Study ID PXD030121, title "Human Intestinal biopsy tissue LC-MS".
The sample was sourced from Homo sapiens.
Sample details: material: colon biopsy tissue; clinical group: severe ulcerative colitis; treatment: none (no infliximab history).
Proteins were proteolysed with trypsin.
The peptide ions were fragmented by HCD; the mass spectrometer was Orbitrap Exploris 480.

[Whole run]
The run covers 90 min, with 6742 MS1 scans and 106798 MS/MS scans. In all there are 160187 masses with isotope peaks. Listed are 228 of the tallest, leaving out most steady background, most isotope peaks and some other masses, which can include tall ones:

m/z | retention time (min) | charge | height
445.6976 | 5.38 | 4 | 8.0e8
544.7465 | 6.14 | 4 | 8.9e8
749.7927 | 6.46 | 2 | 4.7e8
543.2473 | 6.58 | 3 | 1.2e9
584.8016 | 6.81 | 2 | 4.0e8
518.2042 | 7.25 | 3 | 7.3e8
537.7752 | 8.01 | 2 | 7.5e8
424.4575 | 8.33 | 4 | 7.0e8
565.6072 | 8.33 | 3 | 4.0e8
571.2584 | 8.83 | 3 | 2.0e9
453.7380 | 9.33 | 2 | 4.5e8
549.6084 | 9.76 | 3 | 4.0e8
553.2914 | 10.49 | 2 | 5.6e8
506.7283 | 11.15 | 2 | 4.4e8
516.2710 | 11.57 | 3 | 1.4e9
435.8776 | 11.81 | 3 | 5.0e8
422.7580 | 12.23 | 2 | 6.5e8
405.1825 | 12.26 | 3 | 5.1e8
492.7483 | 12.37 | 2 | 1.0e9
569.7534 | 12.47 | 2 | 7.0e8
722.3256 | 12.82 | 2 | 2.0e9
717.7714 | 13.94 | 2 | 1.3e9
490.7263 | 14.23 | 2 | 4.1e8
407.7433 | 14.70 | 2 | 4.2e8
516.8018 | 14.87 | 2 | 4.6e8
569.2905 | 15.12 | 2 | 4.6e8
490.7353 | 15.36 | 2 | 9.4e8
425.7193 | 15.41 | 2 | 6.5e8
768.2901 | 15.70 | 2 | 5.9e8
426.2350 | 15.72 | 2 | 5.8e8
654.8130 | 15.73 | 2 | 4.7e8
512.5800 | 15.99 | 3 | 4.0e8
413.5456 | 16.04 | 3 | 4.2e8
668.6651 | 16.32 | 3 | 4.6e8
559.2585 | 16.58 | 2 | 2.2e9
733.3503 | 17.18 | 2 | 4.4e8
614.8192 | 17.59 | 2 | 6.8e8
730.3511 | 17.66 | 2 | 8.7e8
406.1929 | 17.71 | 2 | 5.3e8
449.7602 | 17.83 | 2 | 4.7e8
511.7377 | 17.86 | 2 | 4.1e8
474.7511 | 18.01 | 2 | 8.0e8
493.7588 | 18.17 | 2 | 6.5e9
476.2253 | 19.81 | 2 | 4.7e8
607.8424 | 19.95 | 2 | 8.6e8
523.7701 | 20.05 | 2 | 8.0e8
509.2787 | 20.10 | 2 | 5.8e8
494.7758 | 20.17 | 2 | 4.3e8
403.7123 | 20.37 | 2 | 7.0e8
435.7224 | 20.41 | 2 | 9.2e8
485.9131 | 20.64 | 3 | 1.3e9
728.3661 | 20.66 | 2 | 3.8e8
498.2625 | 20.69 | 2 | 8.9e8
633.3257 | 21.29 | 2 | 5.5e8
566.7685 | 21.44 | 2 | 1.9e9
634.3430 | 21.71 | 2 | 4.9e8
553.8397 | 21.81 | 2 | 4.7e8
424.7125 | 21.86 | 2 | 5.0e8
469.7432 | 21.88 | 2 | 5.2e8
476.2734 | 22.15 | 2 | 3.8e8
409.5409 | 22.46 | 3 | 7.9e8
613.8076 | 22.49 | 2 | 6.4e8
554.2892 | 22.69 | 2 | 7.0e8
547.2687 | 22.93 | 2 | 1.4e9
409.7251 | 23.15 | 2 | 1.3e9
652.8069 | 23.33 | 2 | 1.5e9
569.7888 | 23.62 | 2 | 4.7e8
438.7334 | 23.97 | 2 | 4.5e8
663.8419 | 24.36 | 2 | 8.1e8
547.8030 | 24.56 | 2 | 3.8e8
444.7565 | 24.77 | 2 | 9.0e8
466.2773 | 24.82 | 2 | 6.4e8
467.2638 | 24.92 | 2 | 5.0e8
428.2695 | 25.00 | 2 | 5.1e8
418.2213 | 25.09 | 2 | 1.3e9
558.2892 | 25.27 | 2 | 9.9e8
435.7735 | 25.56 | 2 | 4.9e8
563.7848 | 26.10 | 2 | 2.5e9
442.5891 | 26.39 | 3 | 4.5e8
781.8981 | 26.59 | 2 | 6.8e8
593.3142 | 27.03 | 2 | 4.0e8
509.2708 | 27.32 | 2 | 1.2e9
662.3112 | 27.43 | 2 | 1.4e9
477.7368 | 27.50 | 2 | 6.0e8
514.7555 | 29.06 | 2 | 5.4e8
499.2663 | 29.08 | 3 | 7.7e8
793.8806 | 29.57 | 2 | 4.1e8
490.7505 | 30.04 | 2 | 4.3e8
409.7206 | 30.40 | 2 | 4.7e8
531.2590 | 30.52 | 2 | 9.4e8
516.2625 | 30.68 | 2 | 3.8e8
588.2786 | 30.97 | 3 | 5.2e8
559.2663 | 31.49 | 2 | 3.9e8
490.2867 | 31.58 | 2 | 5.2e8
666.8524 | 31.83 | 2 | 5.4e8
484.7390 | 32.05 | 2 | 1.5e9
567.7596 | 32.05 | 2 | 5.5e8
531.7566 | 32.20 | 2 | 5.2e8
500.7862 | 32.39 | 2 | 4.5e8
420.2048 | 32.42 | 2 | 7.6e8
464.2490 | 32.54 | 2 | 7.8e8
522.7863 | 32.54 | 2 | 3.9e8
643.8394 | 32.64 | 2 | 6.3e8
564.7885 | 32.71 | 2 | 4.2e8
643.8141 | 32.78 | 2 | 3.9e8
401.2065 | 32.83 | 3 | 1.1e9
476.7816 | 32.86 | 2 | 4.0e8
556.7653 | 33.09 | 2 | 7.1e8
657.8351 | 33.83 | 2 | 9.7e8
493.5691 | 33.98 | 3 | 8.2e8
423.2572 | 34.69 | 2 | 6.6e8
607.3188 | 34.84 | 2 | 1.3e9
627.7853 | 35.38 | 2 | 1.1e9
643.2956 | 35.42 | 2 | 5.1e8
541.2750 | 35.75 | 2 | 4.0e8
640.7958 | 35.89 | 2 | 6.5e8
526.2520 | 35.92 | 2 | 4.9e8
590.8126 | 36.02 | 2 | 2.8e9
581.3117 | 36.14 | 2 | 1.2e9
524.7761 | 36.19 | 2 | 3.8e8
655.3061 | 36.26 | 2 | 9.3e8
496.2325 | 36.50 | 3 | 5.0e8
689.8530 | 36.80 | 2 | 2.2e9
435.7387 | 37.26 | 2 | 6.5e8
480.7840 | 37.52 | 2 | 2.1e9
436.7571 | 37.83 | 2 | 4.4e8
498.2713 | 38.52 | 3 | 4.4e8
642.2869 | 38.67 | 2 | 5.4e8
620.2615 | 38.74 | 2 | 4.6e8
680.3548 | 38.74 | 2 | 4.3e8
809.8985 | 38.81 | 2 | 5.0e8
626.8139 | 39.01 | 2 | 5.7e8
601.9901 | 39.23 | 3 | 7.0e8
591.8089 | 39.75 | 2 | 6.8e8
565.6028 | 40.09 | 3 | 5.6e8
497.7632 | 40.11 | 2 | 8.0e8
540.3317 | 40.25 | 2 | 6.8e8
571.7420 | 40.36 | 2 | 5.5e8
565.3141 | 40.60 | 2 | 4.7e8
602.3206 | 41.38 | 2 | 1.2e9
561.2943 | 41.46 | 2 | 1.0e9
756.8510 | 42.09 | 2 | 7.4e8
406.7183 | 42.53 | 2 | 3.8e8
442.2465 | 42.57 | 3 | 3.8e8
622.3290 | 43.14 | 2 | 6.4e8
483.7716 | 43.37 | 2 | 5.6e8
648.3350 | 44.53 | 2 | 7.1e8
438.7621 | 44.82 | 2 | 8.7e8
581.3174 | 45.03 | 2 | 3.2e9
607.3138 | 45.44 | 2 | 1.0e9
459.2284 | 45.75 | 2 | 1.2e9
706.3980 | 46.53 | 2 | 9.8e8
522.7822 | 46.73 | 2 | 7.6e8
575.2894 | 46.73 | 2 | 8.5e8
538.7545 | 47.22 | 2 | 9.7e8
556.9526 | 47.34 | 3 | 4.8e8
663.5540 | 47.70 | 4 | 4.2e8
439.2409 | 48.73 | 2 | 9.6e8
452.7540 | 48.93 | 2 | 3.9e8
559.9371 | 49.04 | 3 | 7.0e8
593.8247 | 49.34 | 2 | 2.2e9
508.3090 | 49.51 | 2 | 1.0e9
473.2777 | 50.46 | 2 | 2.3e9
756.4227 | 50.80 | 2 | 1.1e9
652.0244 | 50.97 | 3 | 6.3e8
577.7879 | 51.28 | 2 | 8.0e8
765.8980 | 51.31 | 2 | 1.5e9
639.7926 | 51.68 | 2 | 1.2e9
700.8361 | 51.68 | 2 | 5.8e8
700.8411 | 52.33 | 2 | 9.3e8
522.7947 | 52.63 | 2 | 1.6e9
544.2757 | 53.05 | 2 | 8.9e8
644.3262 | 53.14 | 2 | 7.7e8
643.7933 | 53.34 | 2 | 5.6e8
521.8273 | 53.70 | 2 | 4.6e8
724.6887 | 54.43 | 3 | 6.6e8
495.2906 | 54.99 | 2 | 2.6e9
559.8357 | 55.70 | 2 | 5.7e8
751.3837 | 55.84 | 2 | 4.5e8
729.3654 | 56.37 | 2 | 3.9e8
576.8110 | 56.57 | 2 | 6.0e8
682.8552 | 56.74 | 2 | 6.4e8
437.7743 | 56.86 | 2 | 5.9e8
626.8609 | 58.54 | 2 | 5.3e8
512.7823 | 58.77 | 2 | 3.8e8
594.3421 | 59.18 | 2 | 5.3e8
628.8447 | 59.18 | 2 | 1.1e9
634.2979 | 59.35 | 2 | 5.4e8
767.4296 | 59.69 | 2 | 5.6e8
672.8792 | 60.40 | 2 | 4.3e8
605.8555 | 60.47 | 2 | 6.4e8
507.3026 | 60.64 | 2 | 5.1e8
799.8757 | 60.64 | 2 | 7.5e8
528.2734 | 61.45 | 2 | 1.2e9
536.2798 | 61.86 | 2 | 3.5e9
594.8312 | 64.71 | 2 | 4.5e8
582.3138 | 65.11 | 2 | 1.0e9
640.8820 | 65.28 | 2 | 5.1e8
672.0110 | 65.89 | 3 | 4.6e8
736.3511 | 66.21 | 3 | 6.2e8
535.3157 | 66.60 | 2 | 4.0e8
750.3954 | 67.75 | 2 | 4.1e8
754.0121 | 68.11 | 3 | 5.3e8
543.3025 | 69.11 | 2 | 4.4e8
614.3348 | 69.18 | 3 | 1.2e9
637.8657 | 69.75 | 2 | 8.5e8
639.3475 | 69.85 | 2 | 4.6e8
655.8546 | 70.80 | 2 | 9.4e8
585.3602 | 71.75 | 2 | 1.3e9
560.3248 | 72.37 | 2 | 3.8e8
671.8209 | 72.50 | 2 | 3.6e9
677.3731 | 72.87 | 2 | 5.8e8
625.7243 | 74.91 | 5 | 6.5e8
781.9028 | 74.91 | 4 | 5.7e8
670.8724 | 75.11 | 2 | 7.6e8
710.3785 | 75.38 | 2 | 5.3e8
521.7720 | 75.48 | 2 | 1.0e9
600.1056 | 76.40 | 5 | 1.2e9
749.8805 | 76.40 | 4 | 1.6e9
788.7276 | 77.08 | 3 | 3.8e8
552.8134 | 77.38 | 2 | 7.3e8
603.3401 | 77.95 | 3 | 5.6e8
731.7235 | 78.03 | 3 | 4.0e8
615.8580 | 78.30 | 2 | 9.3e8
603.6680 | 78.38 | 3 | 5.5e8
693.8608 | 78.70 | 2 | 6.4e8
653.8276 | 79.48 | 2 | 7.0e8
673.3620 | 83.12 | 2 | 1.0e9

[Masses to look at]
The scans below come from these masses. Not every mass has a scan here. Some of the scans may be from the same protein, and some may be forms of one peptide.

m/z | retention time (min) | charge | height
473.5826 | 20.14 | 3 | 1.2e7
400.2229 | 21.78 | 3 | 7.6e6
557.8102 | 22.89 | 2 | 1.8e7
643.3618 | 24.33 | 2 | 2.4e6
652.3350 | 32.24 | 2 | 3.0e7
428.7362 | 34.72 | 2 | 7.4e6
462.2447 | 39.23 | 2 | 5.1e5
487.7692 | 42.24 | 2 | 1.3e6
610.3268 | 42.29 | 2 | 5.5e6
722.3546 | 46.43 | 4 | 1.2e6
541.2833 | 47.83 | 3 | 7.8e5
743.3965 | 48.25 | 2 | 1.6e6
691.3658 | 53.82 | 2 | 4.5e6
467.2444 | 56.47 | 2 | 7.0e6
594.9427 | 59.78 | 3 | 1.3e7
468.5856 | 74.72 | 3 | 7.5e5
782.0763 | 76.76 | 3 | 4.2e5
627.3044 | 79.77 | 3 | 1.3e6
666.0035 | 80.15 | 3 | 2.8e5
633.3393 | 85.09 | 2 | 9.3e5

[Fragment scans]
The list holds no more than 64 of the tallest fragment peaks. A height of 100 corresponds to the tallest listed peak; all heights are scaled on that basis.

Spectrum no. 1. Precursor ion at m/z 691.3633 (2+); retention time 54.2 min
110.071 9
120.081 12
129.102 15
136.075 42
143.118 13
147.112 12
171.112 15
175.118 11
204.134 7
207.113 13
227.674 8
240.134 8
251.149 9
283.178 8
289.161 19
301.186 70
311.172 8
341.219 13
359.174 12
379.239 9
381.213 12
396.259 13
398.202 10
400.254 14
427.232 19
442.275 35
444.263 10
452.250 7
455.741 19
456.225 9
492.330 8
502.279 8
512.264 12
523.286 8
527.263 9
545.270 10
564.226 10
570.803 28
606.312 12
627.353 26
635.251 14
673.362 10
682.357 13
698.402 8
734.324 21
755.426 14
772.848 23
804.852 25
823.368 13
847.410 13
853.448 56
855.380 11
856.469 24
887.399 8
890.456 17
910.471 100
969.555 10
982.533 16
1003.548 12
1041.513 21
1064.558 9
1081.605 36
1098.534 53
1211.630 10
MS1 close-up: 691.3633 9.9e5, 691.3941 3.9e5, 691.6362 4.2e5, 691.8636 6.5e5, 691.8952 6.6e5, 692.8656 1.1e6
Possible sequences:
1) GLLGMGPEGQPLGR, near certain, 99%
Protein: Major vault protein (MVP, Q14764)
Peak labels: 910.471 (y9); 853.448 (y8); 1098.534 (y11); 442.275 (y4); 627.353 (y6); 1041.513 (y10); 427.232 (y8 2+); 455.741 (y9 2+); 171.112 (b2); 341.219 (b4); 143.118 (a2); 682.357 (p-H2O 2+); 359.174 (LGMG internal); 512.264 (y10-H2O 2+); 606.312 (y12 2+); 175.118 (y1); 1211.630 (y12)

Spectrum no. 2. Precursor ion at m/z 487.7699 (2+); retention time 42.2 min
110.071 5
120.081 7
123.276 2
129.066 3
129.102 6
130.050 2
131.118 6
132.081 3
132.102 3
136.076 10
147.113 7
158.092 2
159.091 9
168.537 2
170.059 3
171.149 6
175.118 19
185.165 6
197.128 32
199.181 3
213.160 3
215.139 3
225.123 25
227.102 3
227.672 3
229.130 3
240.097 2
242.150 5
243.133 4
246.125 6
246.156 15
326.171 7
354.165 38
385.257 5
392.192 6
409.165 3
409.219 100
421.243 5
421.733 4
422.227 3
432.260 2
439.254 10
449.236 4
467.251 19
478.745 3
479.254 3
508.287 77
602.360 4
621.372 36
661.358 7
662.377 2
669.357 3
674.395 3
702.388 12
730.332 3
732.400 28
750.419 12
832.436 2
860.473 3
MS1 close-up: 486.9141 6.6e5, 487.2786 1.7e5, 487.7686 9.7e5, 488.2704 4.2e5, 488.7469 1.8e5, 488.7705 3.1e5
Possible sequences:
1) ELE(-h2o)LVYAR, very likely, 85%
2) E(-h2o)LELVYAR, long shot, 5%
Protein: Major vault protein (MVP, Q14764)
Peak labels, taking the likeliest candidate: 409.219 (y3); 508.287 (y4); 354.165 (b3); 621.372 (y5); 732.400 (y6); 225.123 (b2-H2O); 467.251 (b4); 175.118 (y1); 246.156 (y2); 439.254 (a4); 136.076 (Imm-Y); 326.171 (a3); 185.165 (LV-CO internal); 392.192 (y3-NH3); 243.133 (b2); 449.236 (b4-H2O); 229.130 (y2-NH3); 215.139 (a2); 213.160 (LV internal); 479.254 (p-NH3 2+); 158.092 (y1-NH3)

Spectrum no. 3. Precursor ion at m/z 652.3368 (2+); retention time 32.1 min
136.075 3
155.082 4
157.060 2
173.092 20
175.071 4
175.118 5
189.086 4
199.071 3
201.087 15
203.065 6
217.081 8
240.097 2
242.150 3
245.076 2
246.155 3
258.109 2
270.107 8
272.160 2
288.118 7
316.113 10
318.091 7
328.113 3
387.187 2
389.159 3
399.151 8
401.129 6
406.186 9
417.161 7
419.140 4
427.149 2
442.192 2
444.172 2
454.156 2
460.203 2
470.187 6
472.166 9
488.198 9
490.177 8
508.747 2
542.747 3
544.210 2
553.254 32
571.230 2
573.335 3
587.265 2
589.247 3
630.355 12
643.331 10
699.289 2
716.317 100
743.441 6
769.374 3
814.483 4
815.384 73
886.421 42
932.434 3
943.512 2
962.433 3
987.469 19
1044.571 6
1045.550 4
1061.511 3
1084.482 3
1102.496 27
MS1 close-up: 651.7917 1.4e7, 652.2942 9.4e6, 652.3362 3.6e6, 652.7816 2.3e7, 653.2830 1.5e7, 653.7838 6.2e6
Possible sequences:
1) QMTEAIGPSTIR, very likely, 90%
Protein: Major vault protein (MVP, Q14764)
Peak labels: 630.355 (y6); 643.331 (p-H2O 2+); 1044.571 (y10); 743.441 (y7); 175.118 (y1); 814.483 (y8); 573.335 (y5); 544.210 (b5-NH3); 943.512 (y9)

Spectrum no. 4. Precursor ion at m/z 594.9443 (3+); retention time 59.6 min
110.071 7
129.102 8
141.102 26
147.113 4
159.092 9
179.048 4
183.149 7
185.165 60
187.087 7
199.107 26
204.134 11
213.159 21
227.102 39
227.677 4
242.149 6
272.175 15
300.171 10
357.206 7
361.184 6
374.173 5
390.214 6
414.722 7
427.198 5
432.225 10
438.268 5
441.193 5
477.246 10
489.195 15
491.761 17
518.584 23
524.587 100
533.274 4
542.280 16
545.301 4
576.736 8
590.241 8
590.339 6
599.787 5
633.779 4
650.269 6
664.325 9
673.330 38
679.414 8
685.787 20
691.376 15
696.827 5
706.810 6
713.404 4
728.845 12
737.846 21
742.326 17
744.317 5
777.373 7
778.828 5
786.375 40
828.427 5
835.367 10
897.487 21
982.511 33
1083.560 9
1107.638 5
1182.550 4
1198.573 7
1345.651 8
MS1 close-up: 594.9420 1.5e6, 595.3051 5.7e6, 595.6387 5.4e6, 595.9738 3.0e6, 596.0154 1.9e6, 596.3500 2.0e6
Possible sequences: unknown
Some peaks fit a peptide that may have been co-isolated: VLPEFDTPGHTLSWGK/3 at m/z 595.31, with 147.113 (y1); 204.134 (y2); 213.159 (b2); 390.214 (y3); 477.246 (y4); 691.376 (y6); 982.511 (y9); 1083.560 (y10); 1345.651 (y12)

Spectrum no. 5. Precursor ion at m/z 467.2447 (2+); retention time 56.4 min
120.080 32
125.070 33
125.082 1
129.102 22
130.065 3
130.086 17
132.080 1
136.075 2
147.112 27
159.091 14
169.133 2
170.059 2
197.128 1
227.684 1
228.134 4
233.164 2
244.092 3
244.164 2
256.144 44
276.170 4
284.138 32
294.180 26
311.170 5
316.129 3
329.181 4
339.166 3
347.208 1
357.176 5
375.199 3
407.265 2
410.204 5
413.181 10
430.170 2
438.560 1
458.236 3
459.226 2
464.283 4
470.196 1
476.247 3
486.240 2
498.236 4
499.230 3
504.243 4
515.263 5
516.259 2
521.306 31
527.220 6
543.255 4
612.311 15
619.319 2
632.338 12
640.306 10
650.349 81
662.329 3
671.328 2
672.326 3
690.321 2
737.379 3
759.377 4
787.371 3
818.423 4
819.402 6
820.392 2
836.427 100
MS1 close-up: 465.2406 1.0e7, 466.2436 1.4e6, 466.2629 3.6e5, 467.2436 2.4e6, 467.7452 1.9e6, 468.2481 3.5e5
Possible sequences:
1) PWEGGLFK, near certain, 99%
Protein: SUMO-conjugating enzyme UBC9 (UBE2I, P63279)
Peak labels: 836.427 (y7); 650.349 (y6); 256.144 (a2); 120.080 (Imm-F); 284.138 (b2); 521.306 (y5); 147.112 (y1); 294.180 (y2); 129.102 (y1-H2O); 130.086 (y1-NH3); 612.311 (a6); 159.091 (Imm-W); 632.338 (y6-H2O); 413.181 (b3); 640.306 (b6); 819.402 (y7-NH3); 527.220 (b5); 410.204 (y7-NH3 2+); 357.176 (EGGL internal); 464.283 (y4); 759.377 (a7); 276.170 (y2-H2O); 228.134 (GGL internal); 818.423 (y7-H2O); 244.092 (EGG internal); 499.230 (a5); 316.129 (WE internal); 458.236 (p-H2O 2+); 375.199 (GGLF internal); 787.371 (b7); 407.265 (y3); 430.170 (WEGG internal)

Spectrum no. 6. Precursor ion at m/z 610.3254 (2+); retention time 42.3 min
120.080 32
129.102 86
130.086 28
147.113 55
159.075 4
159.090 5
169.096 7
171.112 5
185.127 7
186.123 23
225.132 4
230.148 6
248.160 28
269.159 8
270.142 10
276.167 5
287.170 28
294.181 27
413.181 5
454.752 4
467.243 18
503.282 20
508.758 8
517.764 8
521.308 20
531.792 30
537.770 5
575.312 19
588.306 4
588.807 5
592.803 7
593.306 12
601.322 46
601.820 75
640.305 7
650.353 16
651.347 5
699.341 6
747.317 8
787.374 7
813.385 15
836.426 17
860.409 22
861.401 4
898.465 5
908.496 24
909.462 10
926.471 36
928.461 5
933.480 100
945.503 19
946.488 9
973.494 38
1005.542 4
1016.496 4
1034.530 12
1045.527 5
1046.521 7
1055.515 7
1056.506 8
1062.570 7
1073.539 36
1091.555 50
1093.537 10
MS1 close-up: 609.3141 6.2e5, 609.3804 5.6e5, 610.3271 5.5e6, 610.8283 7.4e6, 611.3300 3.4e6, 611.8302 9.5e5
Against scan 5, this peptide measures about 286.16 Da heavier. Recurring here: scan 5's y1, y2, y5, y6 and y7. Moved by the same mass: that scan's b3 to 699.341 (b6 here), b5 to 813.385 (b8 here), b6 to 926.471 (b9 here), b7 to 1073.539 (b10 here).
Possible sequences:
1) KGTPWEGGLFK, near certain, 99%
Protein: SUMO-conjugating enzyme UBC9 (UBE2I, P63279)
Peak labels: 933.480 (y8); 129.102 (y1-H2O); 601.820 (p-NH3 2+); 147.113 (y1); 1091.555 (y10); 601.322 (p-H2O 2+); 1073.539 (b10); 926.471 (b9); 120.080 (Imm-F); 287.170 (b3); 130.086 (y1-NH3); 294.181 (y2); 186.123 (b2); 521.308 (y5); 467.243 (y8 2+); 836.426 (y7); 650.353 (y6); 813.385 (b8); 1034.530 (y9); 270.142 (b3-NH3); 269.159 (b3-H2O); 517.764 (y9 2+); 1056.506 (b10-NH3); 508.758 (y9-H2O 2+); 640.305 (PWEGGL internal); 1055.515 (b10-H2O); 169.096 (b2-NH3); 699.341 (b6); 537.770 (y10-NH3 2+); 413.181 (PWE internal); 159.090 (Imm-W); 171.112 (GL internal); 159.075 (GT internal)

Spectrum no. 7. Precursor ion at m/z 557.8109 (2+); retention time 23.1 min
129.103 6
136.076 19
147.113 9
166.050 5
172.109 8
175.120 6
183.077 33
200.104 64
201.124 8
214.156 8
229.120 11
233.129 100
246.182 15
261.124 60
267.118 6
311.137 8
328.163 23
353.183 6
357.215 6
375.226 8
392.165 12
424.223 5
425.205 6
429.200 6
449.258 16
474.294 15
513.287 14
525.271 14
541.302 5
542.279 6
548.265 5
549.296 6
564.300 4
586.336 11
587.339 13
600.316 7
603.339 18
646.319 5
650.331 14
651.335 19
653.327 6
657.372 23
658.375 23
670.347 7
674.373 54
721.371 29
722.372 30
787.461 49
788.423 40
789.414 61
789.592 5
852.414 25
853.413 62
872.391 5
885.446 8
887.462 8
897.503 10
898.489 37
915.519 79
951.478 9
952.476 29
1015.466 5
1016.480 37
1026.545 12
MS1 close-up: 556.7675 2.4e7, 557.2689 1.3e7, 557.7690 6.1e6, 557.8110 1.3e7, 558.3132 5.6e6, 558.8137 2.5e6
Possible sequences:
1) AQQLAEVEVK, near certain, 99%
Protein: Major vault protein (MVP, Q14764)
Peak labels: 915.519 (y8); 200.104 (b2); 674.373 (y6); 787.461 (y7); 898.489 (y8-NH3); 183.077 (b2-NH3); 852.414 (b8-NH3); 328.163 (b3); 603.339 (y5); 449.258 (y8-H2O 2+); 474.294 (y4); 246.182 (y2); 513.287 (y9-H2O 2+); 1026.545 (y9-NH3); 229.120 (EV internal); 897.503 (y8-H2O); 951.478 (b9-NH3); 147.113 (y1); 375.226 (y3); 172.109 (a2); 311.137 (b3-NH3); 201.124 (EV-CO internal); 129.103 (y1-H2O); 549.296 (p-NH3 2+); 357.215 (y3-H2O); 429.200 (AEVE internal); 424.223 (b4-NH3)

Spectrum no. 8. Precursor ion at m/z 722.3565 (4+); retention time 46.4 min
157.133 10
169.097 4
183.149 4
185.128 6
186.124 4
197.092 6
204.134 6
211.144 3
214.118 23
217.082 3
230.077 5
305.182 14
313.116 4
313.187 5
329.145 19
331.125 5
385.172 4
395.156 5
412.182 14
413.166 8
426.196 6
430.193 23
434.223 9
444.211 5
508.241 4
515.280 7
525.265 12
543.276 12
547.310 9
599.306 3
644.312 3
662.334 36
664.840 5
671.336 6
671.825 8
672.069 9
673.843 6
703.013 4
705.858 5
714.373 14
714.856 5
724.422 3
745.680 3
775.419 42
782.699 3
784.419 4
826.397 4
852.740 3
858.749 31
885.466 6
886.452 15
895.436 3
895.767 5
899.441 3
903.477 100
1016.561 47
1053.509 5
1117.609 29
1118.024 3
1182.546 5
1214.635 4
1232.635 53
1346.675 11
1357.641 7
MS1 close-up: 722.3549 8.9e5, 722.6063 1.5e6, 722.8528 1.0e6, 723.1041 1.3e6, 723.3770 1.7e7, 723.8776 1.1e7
Possible sequences:
1) ALQPLEEGEDEEKVSHQAGDHWLIR, very likely, 90%
Protein: Major vault protein (MVP, Q14764)
Peak labels: 1232.635 (y10); 858.749 (y22 3+); 157.133 (a2); 185.128 (b2); 1053.509 (y18 2+); 1182.546 (y20 2+); 313.187 (b3); 1214.635 (y10-H2O); 826.397 (y21 3+); 745.680 (y19 3+); 644.312 (y22 4+); 1118.024 (y19 2+); 724.422 (y5)

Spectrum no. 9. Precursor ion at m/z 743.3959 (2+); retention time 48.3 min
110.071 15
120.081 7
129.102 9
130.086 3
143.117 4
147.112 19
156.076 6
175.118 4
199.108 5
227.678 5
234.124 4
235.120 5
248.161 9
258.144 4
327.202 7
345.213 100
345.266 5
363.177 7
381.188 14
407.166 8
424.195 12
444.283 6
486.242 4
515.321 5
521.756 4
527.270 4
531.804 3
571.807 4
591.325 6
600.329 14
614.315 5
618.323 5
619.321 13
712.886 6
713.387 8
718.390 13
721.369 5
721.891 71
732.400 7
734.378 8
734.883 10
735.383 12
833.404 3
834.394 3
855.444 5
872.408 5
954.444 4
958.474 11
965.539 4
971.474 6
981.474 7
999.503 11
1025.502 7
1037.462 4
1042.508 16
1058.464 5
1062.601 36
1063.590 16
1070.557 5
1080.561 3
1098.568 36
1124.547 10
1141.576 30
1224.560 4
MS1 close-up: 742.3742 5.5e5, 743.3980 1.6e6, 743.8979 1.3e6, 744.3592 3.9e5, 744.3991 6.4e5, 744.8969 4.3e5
Possible sequences:
1) K(carb)DHPFGFVAVPTK, likely, 80%
2) something else, long shot, 20%
Protein: SUMO-conjugating enzyme UBC9 (UBE2I, P63279), if the peptide is right
Peak labels: 345.213 (y3); 1062.601 (y10); 1141.576 (b10); 147.112 (y1); 1042.508 (b9); 110.071 (Imm-H); 600.329 (y11 2+); 619.321 (PFGFVA internal); 424.195 (b3); 735.383 (p-NH3 2+ iso1); 734.883 (p-NH3 2+); 1124.547 (b10-NH3); 129.102 (y1-H2O); 248.161 (y2); 407.166 (b3-NH3); 120.081 (Imm-F); 363.177 (b6 2+); 327.202 (y3-H2O); 971.474 (b8); 444.283 (y4); 591.325 (y11-H2O 2+); 199.108 (PT internal); 235.120 (HP internal); 515.321 (y5); 872.408 (b7); 954.444 (b8-NH3); 486.242 (b8 2+); 521.756 (b9 2+); 965.539 (y9); 130.086 (y1-NH3); 531.804 (y10 2+)

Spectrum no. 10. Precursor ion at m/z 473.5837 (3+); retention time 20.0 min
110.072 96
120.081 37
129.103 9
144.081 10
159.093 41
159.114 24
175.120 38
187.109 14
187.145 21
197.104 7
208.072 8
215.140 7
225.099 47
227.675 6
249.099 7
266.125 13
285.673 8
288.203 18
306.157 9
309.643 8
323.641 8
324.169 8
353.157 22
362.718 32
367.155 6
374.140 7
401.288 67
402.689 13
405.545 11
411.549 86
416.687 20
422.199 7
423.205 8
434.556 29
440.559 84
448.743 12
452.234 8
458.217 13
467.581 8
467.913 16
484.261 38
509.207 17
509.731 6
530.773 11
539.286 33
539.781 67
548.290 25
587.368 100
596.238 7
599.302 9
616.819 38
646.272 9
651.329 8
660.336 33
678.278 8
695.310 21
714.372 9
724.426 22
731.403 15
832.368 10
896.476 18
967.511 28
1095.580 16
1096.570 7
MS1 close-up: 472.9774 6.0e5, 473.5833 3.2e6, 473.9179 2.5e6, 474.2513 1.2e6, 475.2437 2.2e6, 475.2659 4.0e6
Possible sequences:
1) VSHQAGDHWLIR, near certain, 99%
Protein: Major vault protein (MVP, Q14764)
Peak labels: 587.368 (y4); 110.072 (Imm-H); 411.549 (y10 3+); 440.559 (y11 3+); 539.781 (y9-NH3 2+); 401.288 (y3); 225.099 (SH internal); 159.093 (Imm-W); 616.819 (y10 2+); 484.261 (y8 2+); 175.120 (y1); 660.336 (y11 2+); 539.286 (y9-H2O 2+); 362.718 (y5 2+); 967.511 (y8); 548.290 (y9 2+); 159.114 (a2); 353.157 (SHQ internal); 724.426 (y5); 695.310 (b7); 416.687 (b8 2+); 896.476 (y7); 288.203 (y2); 1095.580 (y9); 187.109 (b2); 266.125 (HQ internal); 448.743 (y7 2+); 832.368 (b8); 306.157 (b3-H2O); 467.581 (p-H2O 3+); 324.169 (b3); 285.673 (y4-NH3 2+); 651.329 (y11-H2O 2+); 197.104 (SH-CO internal); 509.731 (b9 2+)

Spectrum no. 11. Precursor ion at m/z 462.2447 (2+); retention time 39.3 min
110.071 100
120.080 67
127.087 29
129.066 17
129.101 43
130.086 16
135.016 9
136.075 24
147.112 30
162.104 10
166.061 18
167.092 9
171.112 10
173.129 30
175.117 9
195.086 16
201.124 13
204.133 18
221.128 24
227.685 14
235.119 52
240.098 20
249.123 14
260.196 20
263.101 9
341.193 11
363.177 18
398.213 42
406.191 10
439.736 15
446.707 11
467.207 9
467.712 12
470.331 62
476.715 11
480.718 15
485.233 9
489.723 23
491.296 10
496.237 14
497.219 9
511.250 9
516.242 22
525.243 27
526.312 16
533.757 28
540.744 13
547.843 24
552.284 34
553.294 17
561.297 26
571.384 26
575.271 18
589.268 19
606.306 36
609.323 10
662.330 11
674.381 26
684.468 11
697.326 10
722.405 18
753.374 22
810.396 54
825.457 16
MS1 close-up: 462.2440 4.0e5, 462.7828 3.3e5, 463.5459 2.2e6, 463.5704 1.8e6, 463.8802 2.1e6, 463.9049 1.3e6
Possible sequences:
1) LGFSLDSGK, likely, 75%
2) LGFSIDSGK, long shot, 25%
Protein: Integrin alpha-6 (ITGA6, P23229) (or a close relative)
Peak labels, taking the likeliest candidate: 120.080 (Imm-F); 810.396 (y8); 129.101 (y1-H2O); 606.306 (y6); 147.112 (y1); 753.374 (y7); 204.133 (y2); 195.086 (y4-NH3 2+); 130.086 (y1-NH3); 171.112 (b2); 406.191 (y4)

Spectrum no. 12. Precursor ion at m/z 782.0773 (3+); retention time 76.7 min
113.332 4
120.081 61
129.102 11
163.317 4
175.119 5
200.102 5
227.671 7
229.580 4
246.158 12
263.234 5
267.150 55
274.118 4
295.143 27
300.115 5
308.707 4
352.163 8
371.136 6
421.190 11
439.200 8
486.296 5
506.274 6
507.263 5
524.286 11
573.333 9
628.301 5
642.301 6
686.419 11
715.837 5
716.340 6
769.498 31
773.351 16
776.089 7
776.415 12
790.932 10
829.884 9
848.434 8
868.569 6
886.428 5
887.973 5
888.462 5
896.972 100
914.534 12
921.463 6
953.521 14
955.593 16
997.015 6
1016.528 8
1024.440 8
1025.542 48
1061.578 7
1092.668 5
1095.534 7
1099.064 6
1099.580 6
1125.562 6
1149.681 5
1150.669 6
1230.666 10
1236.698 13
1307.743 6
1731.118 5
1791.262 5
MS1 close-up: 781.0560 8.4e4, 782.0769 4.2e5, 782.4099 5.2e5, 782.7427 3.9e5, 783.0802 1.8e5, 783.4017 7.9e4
Possible sequences:
1) FFGSLPDSWASGHSVPVVTVVR, near certain, 99%
Protein: Protein HTATIP2 (HTATIP2, Q9BUP3)
Peak labels: 896.972 (y17 2+); 120.081 (Imm-F); 267.150 (a2); 1025.542 (y20 2+); 769.498 (y7); 295.143 (b2); 955.593 (y9); 953.521 (y18 2+); 1236.698 (y12); 421.190 (b4-H2O); 790.932 (y15 2+); 848.434 (y16 2+); 1016.528 (y20-H2O 2+); 352.163 (b3); 439.200 (b4); 868.569 (y8); 997.015 (y19 2+); 1307.743 (y13); 1099.064 (y21 2+); 887.973 (y17-H2O 2+); 1149.681 (y11); 888.462 (y17-NH3 2+); 886.428 (b17 2+); 175.119 (y1); 1092.668 (y10); 274.118 (SW internal)

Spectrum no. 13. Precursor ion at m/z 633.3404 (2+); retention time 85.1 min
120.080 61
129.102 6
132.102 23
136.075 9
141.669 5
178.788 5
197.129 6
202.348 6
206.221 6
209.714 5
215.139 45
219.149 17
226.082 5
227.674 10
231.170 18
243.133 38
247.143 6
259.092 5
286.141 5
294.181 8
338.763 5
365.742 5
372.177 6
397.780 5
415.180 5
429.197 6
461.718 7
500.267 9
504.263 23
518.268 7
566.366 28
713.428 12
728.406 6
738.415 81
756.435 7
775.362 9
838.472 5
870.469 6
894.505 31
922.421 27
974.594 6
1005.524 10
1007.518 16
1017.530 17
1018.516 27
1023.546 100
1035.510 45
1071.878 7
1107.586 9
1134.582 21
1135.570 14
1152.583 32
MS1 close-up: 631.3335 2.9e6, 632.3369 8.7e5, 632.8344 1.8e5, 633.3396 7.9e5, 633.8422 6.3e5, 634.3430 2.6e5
Possible sequences: no reliable match

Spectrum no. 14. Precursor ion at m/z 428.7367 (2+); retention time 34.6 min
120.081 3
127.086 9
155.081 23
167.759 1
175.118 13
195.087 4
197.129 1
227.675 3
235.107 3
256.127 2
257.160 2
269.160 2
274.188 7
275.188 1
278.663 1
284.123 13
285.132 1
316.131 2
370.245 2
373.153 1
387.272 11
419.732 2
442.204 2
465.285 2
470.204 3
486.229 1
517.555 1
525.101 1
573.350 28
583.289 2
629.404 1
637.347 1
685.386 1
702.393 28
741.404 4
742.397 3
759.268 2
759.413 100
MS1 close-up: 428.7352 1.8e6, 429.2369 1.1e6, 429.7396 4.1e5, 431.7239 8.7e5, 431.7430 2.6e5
Possible sequences:
1) PGEWLVR, near certain, 99%
Protein: Protein HTATIP2 (HTATIP2, Q9BUP3)
Peak labels: 759.413 (y6); 702.393 (y5); 573.350 (y4); 155.081 (b2); 284.123 (b3); 175.118 (y1); 387.272 (y3); 127.086 (a2); 274.188 (y2); 741.404 (y6-H2O); 470.204 (b4); 742.397 (y6-NH3); 257.160 (y2-NH3); 583.289 (b5); 419.732 (p-H2O 2+); 370.245 (y3-NH3); 256.127 (a3); 316.131 (EW internal); 278.663 (y4-NH3 2+); 373.153 (GEW internal)

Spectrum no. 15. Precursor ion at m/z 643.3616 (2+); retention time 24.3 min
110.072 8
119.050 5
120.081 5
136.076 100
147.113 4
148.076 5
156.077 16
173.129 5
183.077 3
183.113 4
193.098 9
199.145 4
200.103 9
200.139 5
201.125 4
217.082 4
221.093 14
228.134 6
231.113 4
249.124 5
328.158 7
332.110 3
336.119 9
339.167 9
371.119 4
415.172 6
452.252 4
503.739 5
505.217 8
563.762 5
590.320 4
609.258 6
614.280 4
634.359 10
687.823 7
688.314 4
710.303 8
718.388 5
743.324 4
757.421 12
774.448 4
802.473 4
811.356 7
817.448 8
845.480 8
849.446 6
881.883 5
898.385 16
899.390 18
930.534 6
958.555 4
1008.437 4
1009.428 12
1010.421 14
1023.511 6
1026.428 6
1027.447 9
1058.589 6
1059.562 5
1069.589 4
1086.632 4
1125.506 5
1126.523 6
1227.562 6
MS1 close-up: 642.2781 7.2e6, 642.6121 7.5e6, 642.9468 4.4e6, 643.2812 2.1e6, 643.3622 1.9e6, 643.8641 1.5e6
Possible sequences:
1) AQQLAEVEVK(carb)K, long shot, 35%
2) something else, likely, 65%
Protein: Major vault protein (MVP, Q14764), if the peptide is right
Peak labels: 757.421 (y6-NH3); 634.359 (p-H2O 2+); 200.103 (b2); 845.480 (y7); 328.158 (b3); 1086.632 (y9); 774.448 (y6); 958.555 (y8); 1069.589 (y9-NH3); 147.113 (y1); 183.077 (b2-NH3)

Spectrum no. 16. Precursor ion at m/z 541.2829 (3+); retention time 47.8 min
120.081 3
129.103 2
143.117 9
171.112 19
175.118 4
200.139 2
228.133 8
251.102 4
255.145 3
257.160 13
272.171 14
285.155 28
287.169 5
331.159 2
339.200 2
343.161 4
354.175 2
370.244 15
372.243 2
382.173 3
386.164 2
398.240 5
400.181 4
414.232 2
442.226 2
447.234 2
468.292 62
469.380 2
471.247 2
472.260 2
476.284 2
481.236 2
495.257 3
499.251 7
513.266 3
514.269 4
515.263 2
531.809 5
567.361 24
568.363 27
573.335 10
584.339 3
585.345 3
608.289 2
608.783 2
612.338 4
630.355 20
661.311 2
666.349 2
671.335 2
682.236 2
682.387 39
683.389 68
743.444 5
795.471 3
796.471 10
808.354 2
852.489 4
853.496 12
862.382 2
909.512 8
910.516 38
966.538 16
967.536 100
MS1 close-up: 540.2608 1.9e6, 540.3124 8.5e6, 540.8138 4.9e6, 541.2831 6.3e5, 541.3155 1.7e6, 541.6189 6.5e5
Possible sequences:
1) FK(carb)QMTEAIGPSTIR, long shot, 25%
2) (carb)-FKQMTEAIGPSTIR, long shot, 15%
3) something else, toss-up, 60%
Protein: Major vault protein (MVP, Q14764), if the peptide is right
Peak labels, taking the likeliest candidate: 630.355 (y6); 796.471 (y8-H2O); 573.335 (y5); 287.169 (y5 2+); 743.444 (y7); 612.338 (y6-H2O); 175.118 (y1); 514.269 (y10-NH3 2+); 120.081 (Imm-F); 472.260 (y9 2+); 808.354 (b6); 608.783 (b11-NH3 2+); 476.284 (y4); 661.311 (b5-H2O); 331.159 (b5-H2O 2+); 447.234 (b3); 608.289 (b11-H2O 2+); 862.382 (b7-NH3)

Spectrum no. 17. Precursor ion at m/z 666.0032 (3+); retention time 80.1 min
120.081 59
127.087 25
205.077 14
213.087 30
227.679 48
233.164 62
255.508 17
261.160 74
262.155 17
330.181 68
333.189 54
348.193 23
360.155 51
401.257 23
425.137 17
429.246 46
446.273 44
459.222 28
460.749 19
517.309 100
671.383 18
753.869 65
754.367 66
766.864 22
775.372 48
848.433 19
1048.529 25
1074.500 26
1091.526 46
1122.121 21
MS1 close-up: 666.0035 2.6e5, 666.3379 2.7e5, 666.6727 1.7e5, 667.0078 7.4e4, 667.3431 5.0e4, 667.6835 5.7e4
Possible sequences:
1) LFSVPDFVGDAC(cam)K(carb)AIASR, very likely, 90%
Protein: Major vault protein (MVP, Q14764)
Peak labels: 517.309 (y5); 261.160 (b2); 330.181 (b3-H2O); 233.164 (a2); 120.081 (Imm-F); 333.189 (y3); 360.155 (PDF internal); 775.372 (y14 2+); 1091.526 (y10); 429.246 (b4-H2O); 446.273 (y4); 213.087 (PD internal); 459.222 (VPDF internal); 1074.500 (y10-NH3); 348.193 (b3); 766.864 (b14-H2O 2+); 671.383 (y6-NH3)

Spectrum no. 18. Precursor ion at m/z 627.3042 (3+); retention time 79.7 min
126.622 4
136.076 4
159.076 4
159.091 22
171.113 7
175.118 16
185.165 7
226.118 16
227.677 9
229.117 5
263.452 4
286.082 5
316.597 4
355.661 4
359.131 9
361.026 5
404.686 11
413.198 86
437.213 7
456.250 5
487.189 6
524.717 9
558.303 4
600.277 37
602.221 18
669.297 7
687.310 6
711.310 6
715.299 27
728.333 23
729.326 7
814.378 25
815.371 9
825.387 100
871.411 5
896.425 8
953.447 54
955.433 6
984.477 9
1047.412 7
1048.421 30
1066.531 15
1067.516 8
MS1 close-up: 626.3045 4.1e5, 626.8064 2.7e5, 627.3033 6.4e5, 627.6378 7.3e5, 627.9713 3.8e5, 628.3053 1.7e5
Possible sequences:
1) DGWQDIVIGAPQYFDR, near certain, 99%
Protein: Integrin alpha-6 (ITGA6, P23229)
Peak labels: 825.387 (y6); 413.198 (y6 2+); 953.447 (y8); 600.277 (y4); 715.299 (b6); 814.378 (b7); 728.333 (y5); 159.091 (Imm-W); 602.221 (b5); 226.118 (PQ internal); 175.118 (y1); 1066.531 (y9); 404.686 (y6-NH3 2+); 984.477 (b9); 359.131 (b3); 896.425 (y7); 437.213 (y3); 171.113 (IG internal); 711.310 (y5-NH3); 687.310 (a6); 487.189 (b4); 229.117 (DI internal); 136.076 (Imm-Y)

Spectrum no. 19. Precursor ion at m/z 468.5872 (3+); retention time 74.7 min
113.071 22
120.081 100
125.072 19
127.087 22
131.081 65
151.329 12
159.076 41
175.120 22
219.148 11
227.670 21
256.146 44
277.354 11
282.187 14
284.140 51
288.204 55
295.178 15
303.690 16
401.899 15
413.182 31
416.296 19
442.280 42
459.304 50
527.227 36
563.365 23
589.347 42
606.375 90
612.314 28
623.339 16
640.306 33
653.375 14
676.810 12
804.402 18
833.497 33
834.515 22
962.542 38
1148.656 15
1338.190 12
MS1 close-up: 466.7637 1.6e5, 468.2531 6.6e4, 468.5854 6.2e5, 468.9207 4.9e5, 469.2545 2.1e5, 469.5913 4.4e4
Possible sequences:
1) GTPWEGGLFK(carb)LR, very likely, 90%
Protein: SUMO-conjugating enzyme UBC9 (UBE2I, P63279)
Peak labels: 120.081 (Imm-F); 606.375 (y4); 131.081 (a2); 288.204 (y2); 284.140 (PW internal); 459.304 (y3); 256.146 (PW-CO internal); 589.347 (y4-NH3); 442.280 (y3-NH3); 159.076 (b2); 962.542 (y8); 527.227 (PWEGG internal); 640.306 (PWEGGL internal); 833.497 (y7); 413.182 (PWE internal); 175.120 (y1); 303.690 (y4 2+); 623.339 (y10 2+); 295.178 (y4-NH3 2+)

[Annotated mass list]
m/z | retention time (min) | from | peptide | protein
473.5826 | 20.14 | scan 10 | VSHQAGDHWLIR | MVP
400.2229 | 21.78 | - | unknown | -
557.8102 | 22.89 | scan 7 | AQQLAEVEVK | MVP
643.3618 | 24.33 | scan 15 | AQQLAEVEVK(carb)K (only a guess) | MVP, if the peptide is right
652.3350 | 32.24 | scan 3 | QMTEAIGPSTIR | MVP
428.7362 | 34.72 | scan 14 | PGEWLVR | HTATIP2
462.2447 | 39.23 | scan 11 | LGFSLDSGK (I or L uncertain) | ITGA6 (or a close relative)
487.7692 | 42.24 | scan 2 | ELE(-h2o)LVYAR (site uncertain) | MVP
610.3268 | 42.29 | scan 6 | KGTPWEGGLFK | UBE2I
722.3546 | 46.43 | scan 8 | ALQPLEEGEDEEKVSHQAGDHWLIR | MVP
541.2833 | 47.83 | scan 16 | FK(carb)QMTEAIGPSTIR (only a guess) | MVP, if the peptide is right
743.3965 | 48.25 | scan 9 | K(carb)DHPFGFVAVPTK (uncertain) | UBE2I, if the peptide is right
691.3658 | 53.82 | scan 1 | GLLGMGPEGQPLGR | MVP
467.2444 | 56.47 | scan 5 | PWEGGLFK | UBE2I
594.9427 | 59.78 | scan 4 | unknown | -
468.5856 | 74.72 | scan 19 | GTPWEGGLFK(carb)LR | UBE2I
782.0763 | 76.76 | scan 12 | FFGSLPDSWASGHSVPVVTVVR | HTATIP2
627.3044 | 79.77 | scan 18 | DGWQDIVIGAPQYFDR | ITGA6
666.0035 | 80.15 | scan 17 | LFSVPDFVGDAC(cam)K(carb)AIASR | MVP
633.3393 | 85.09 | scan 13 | unknown | -

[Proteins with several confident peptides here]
- Scans 1, 2, 3, 7, 8, 10 and 17: 7 peptides of Major vault protein (MVP, Q14764). These scans cover residues 336-360, 561-578, 767-774, 784-793, 797-808 and 847-860 of its 893 residues. Scans 15 and 16 may belong here too.
- Scans 5, 6 and 19: 3 peptides of SUMO-conjugating enzyme UBC9 (UBE2I, P63279). These scans cover residues 49-61 of its 158 residues. Scan 9 may belong here too.
- Scans 11 and 18: 2 peptides of Integrin alpha-6 (ITGA6, P23229). These scans cover residues 297-305 and 367-382 of its 1130 residues. 1 of the peptides could also come from a close relative.
- Scans 12 and 14: 2 peptides of Protein HTATIP2 (HTATIP2, Q9BUP3). These scans cover residues 179-185 and 187-208 of its 242 residues.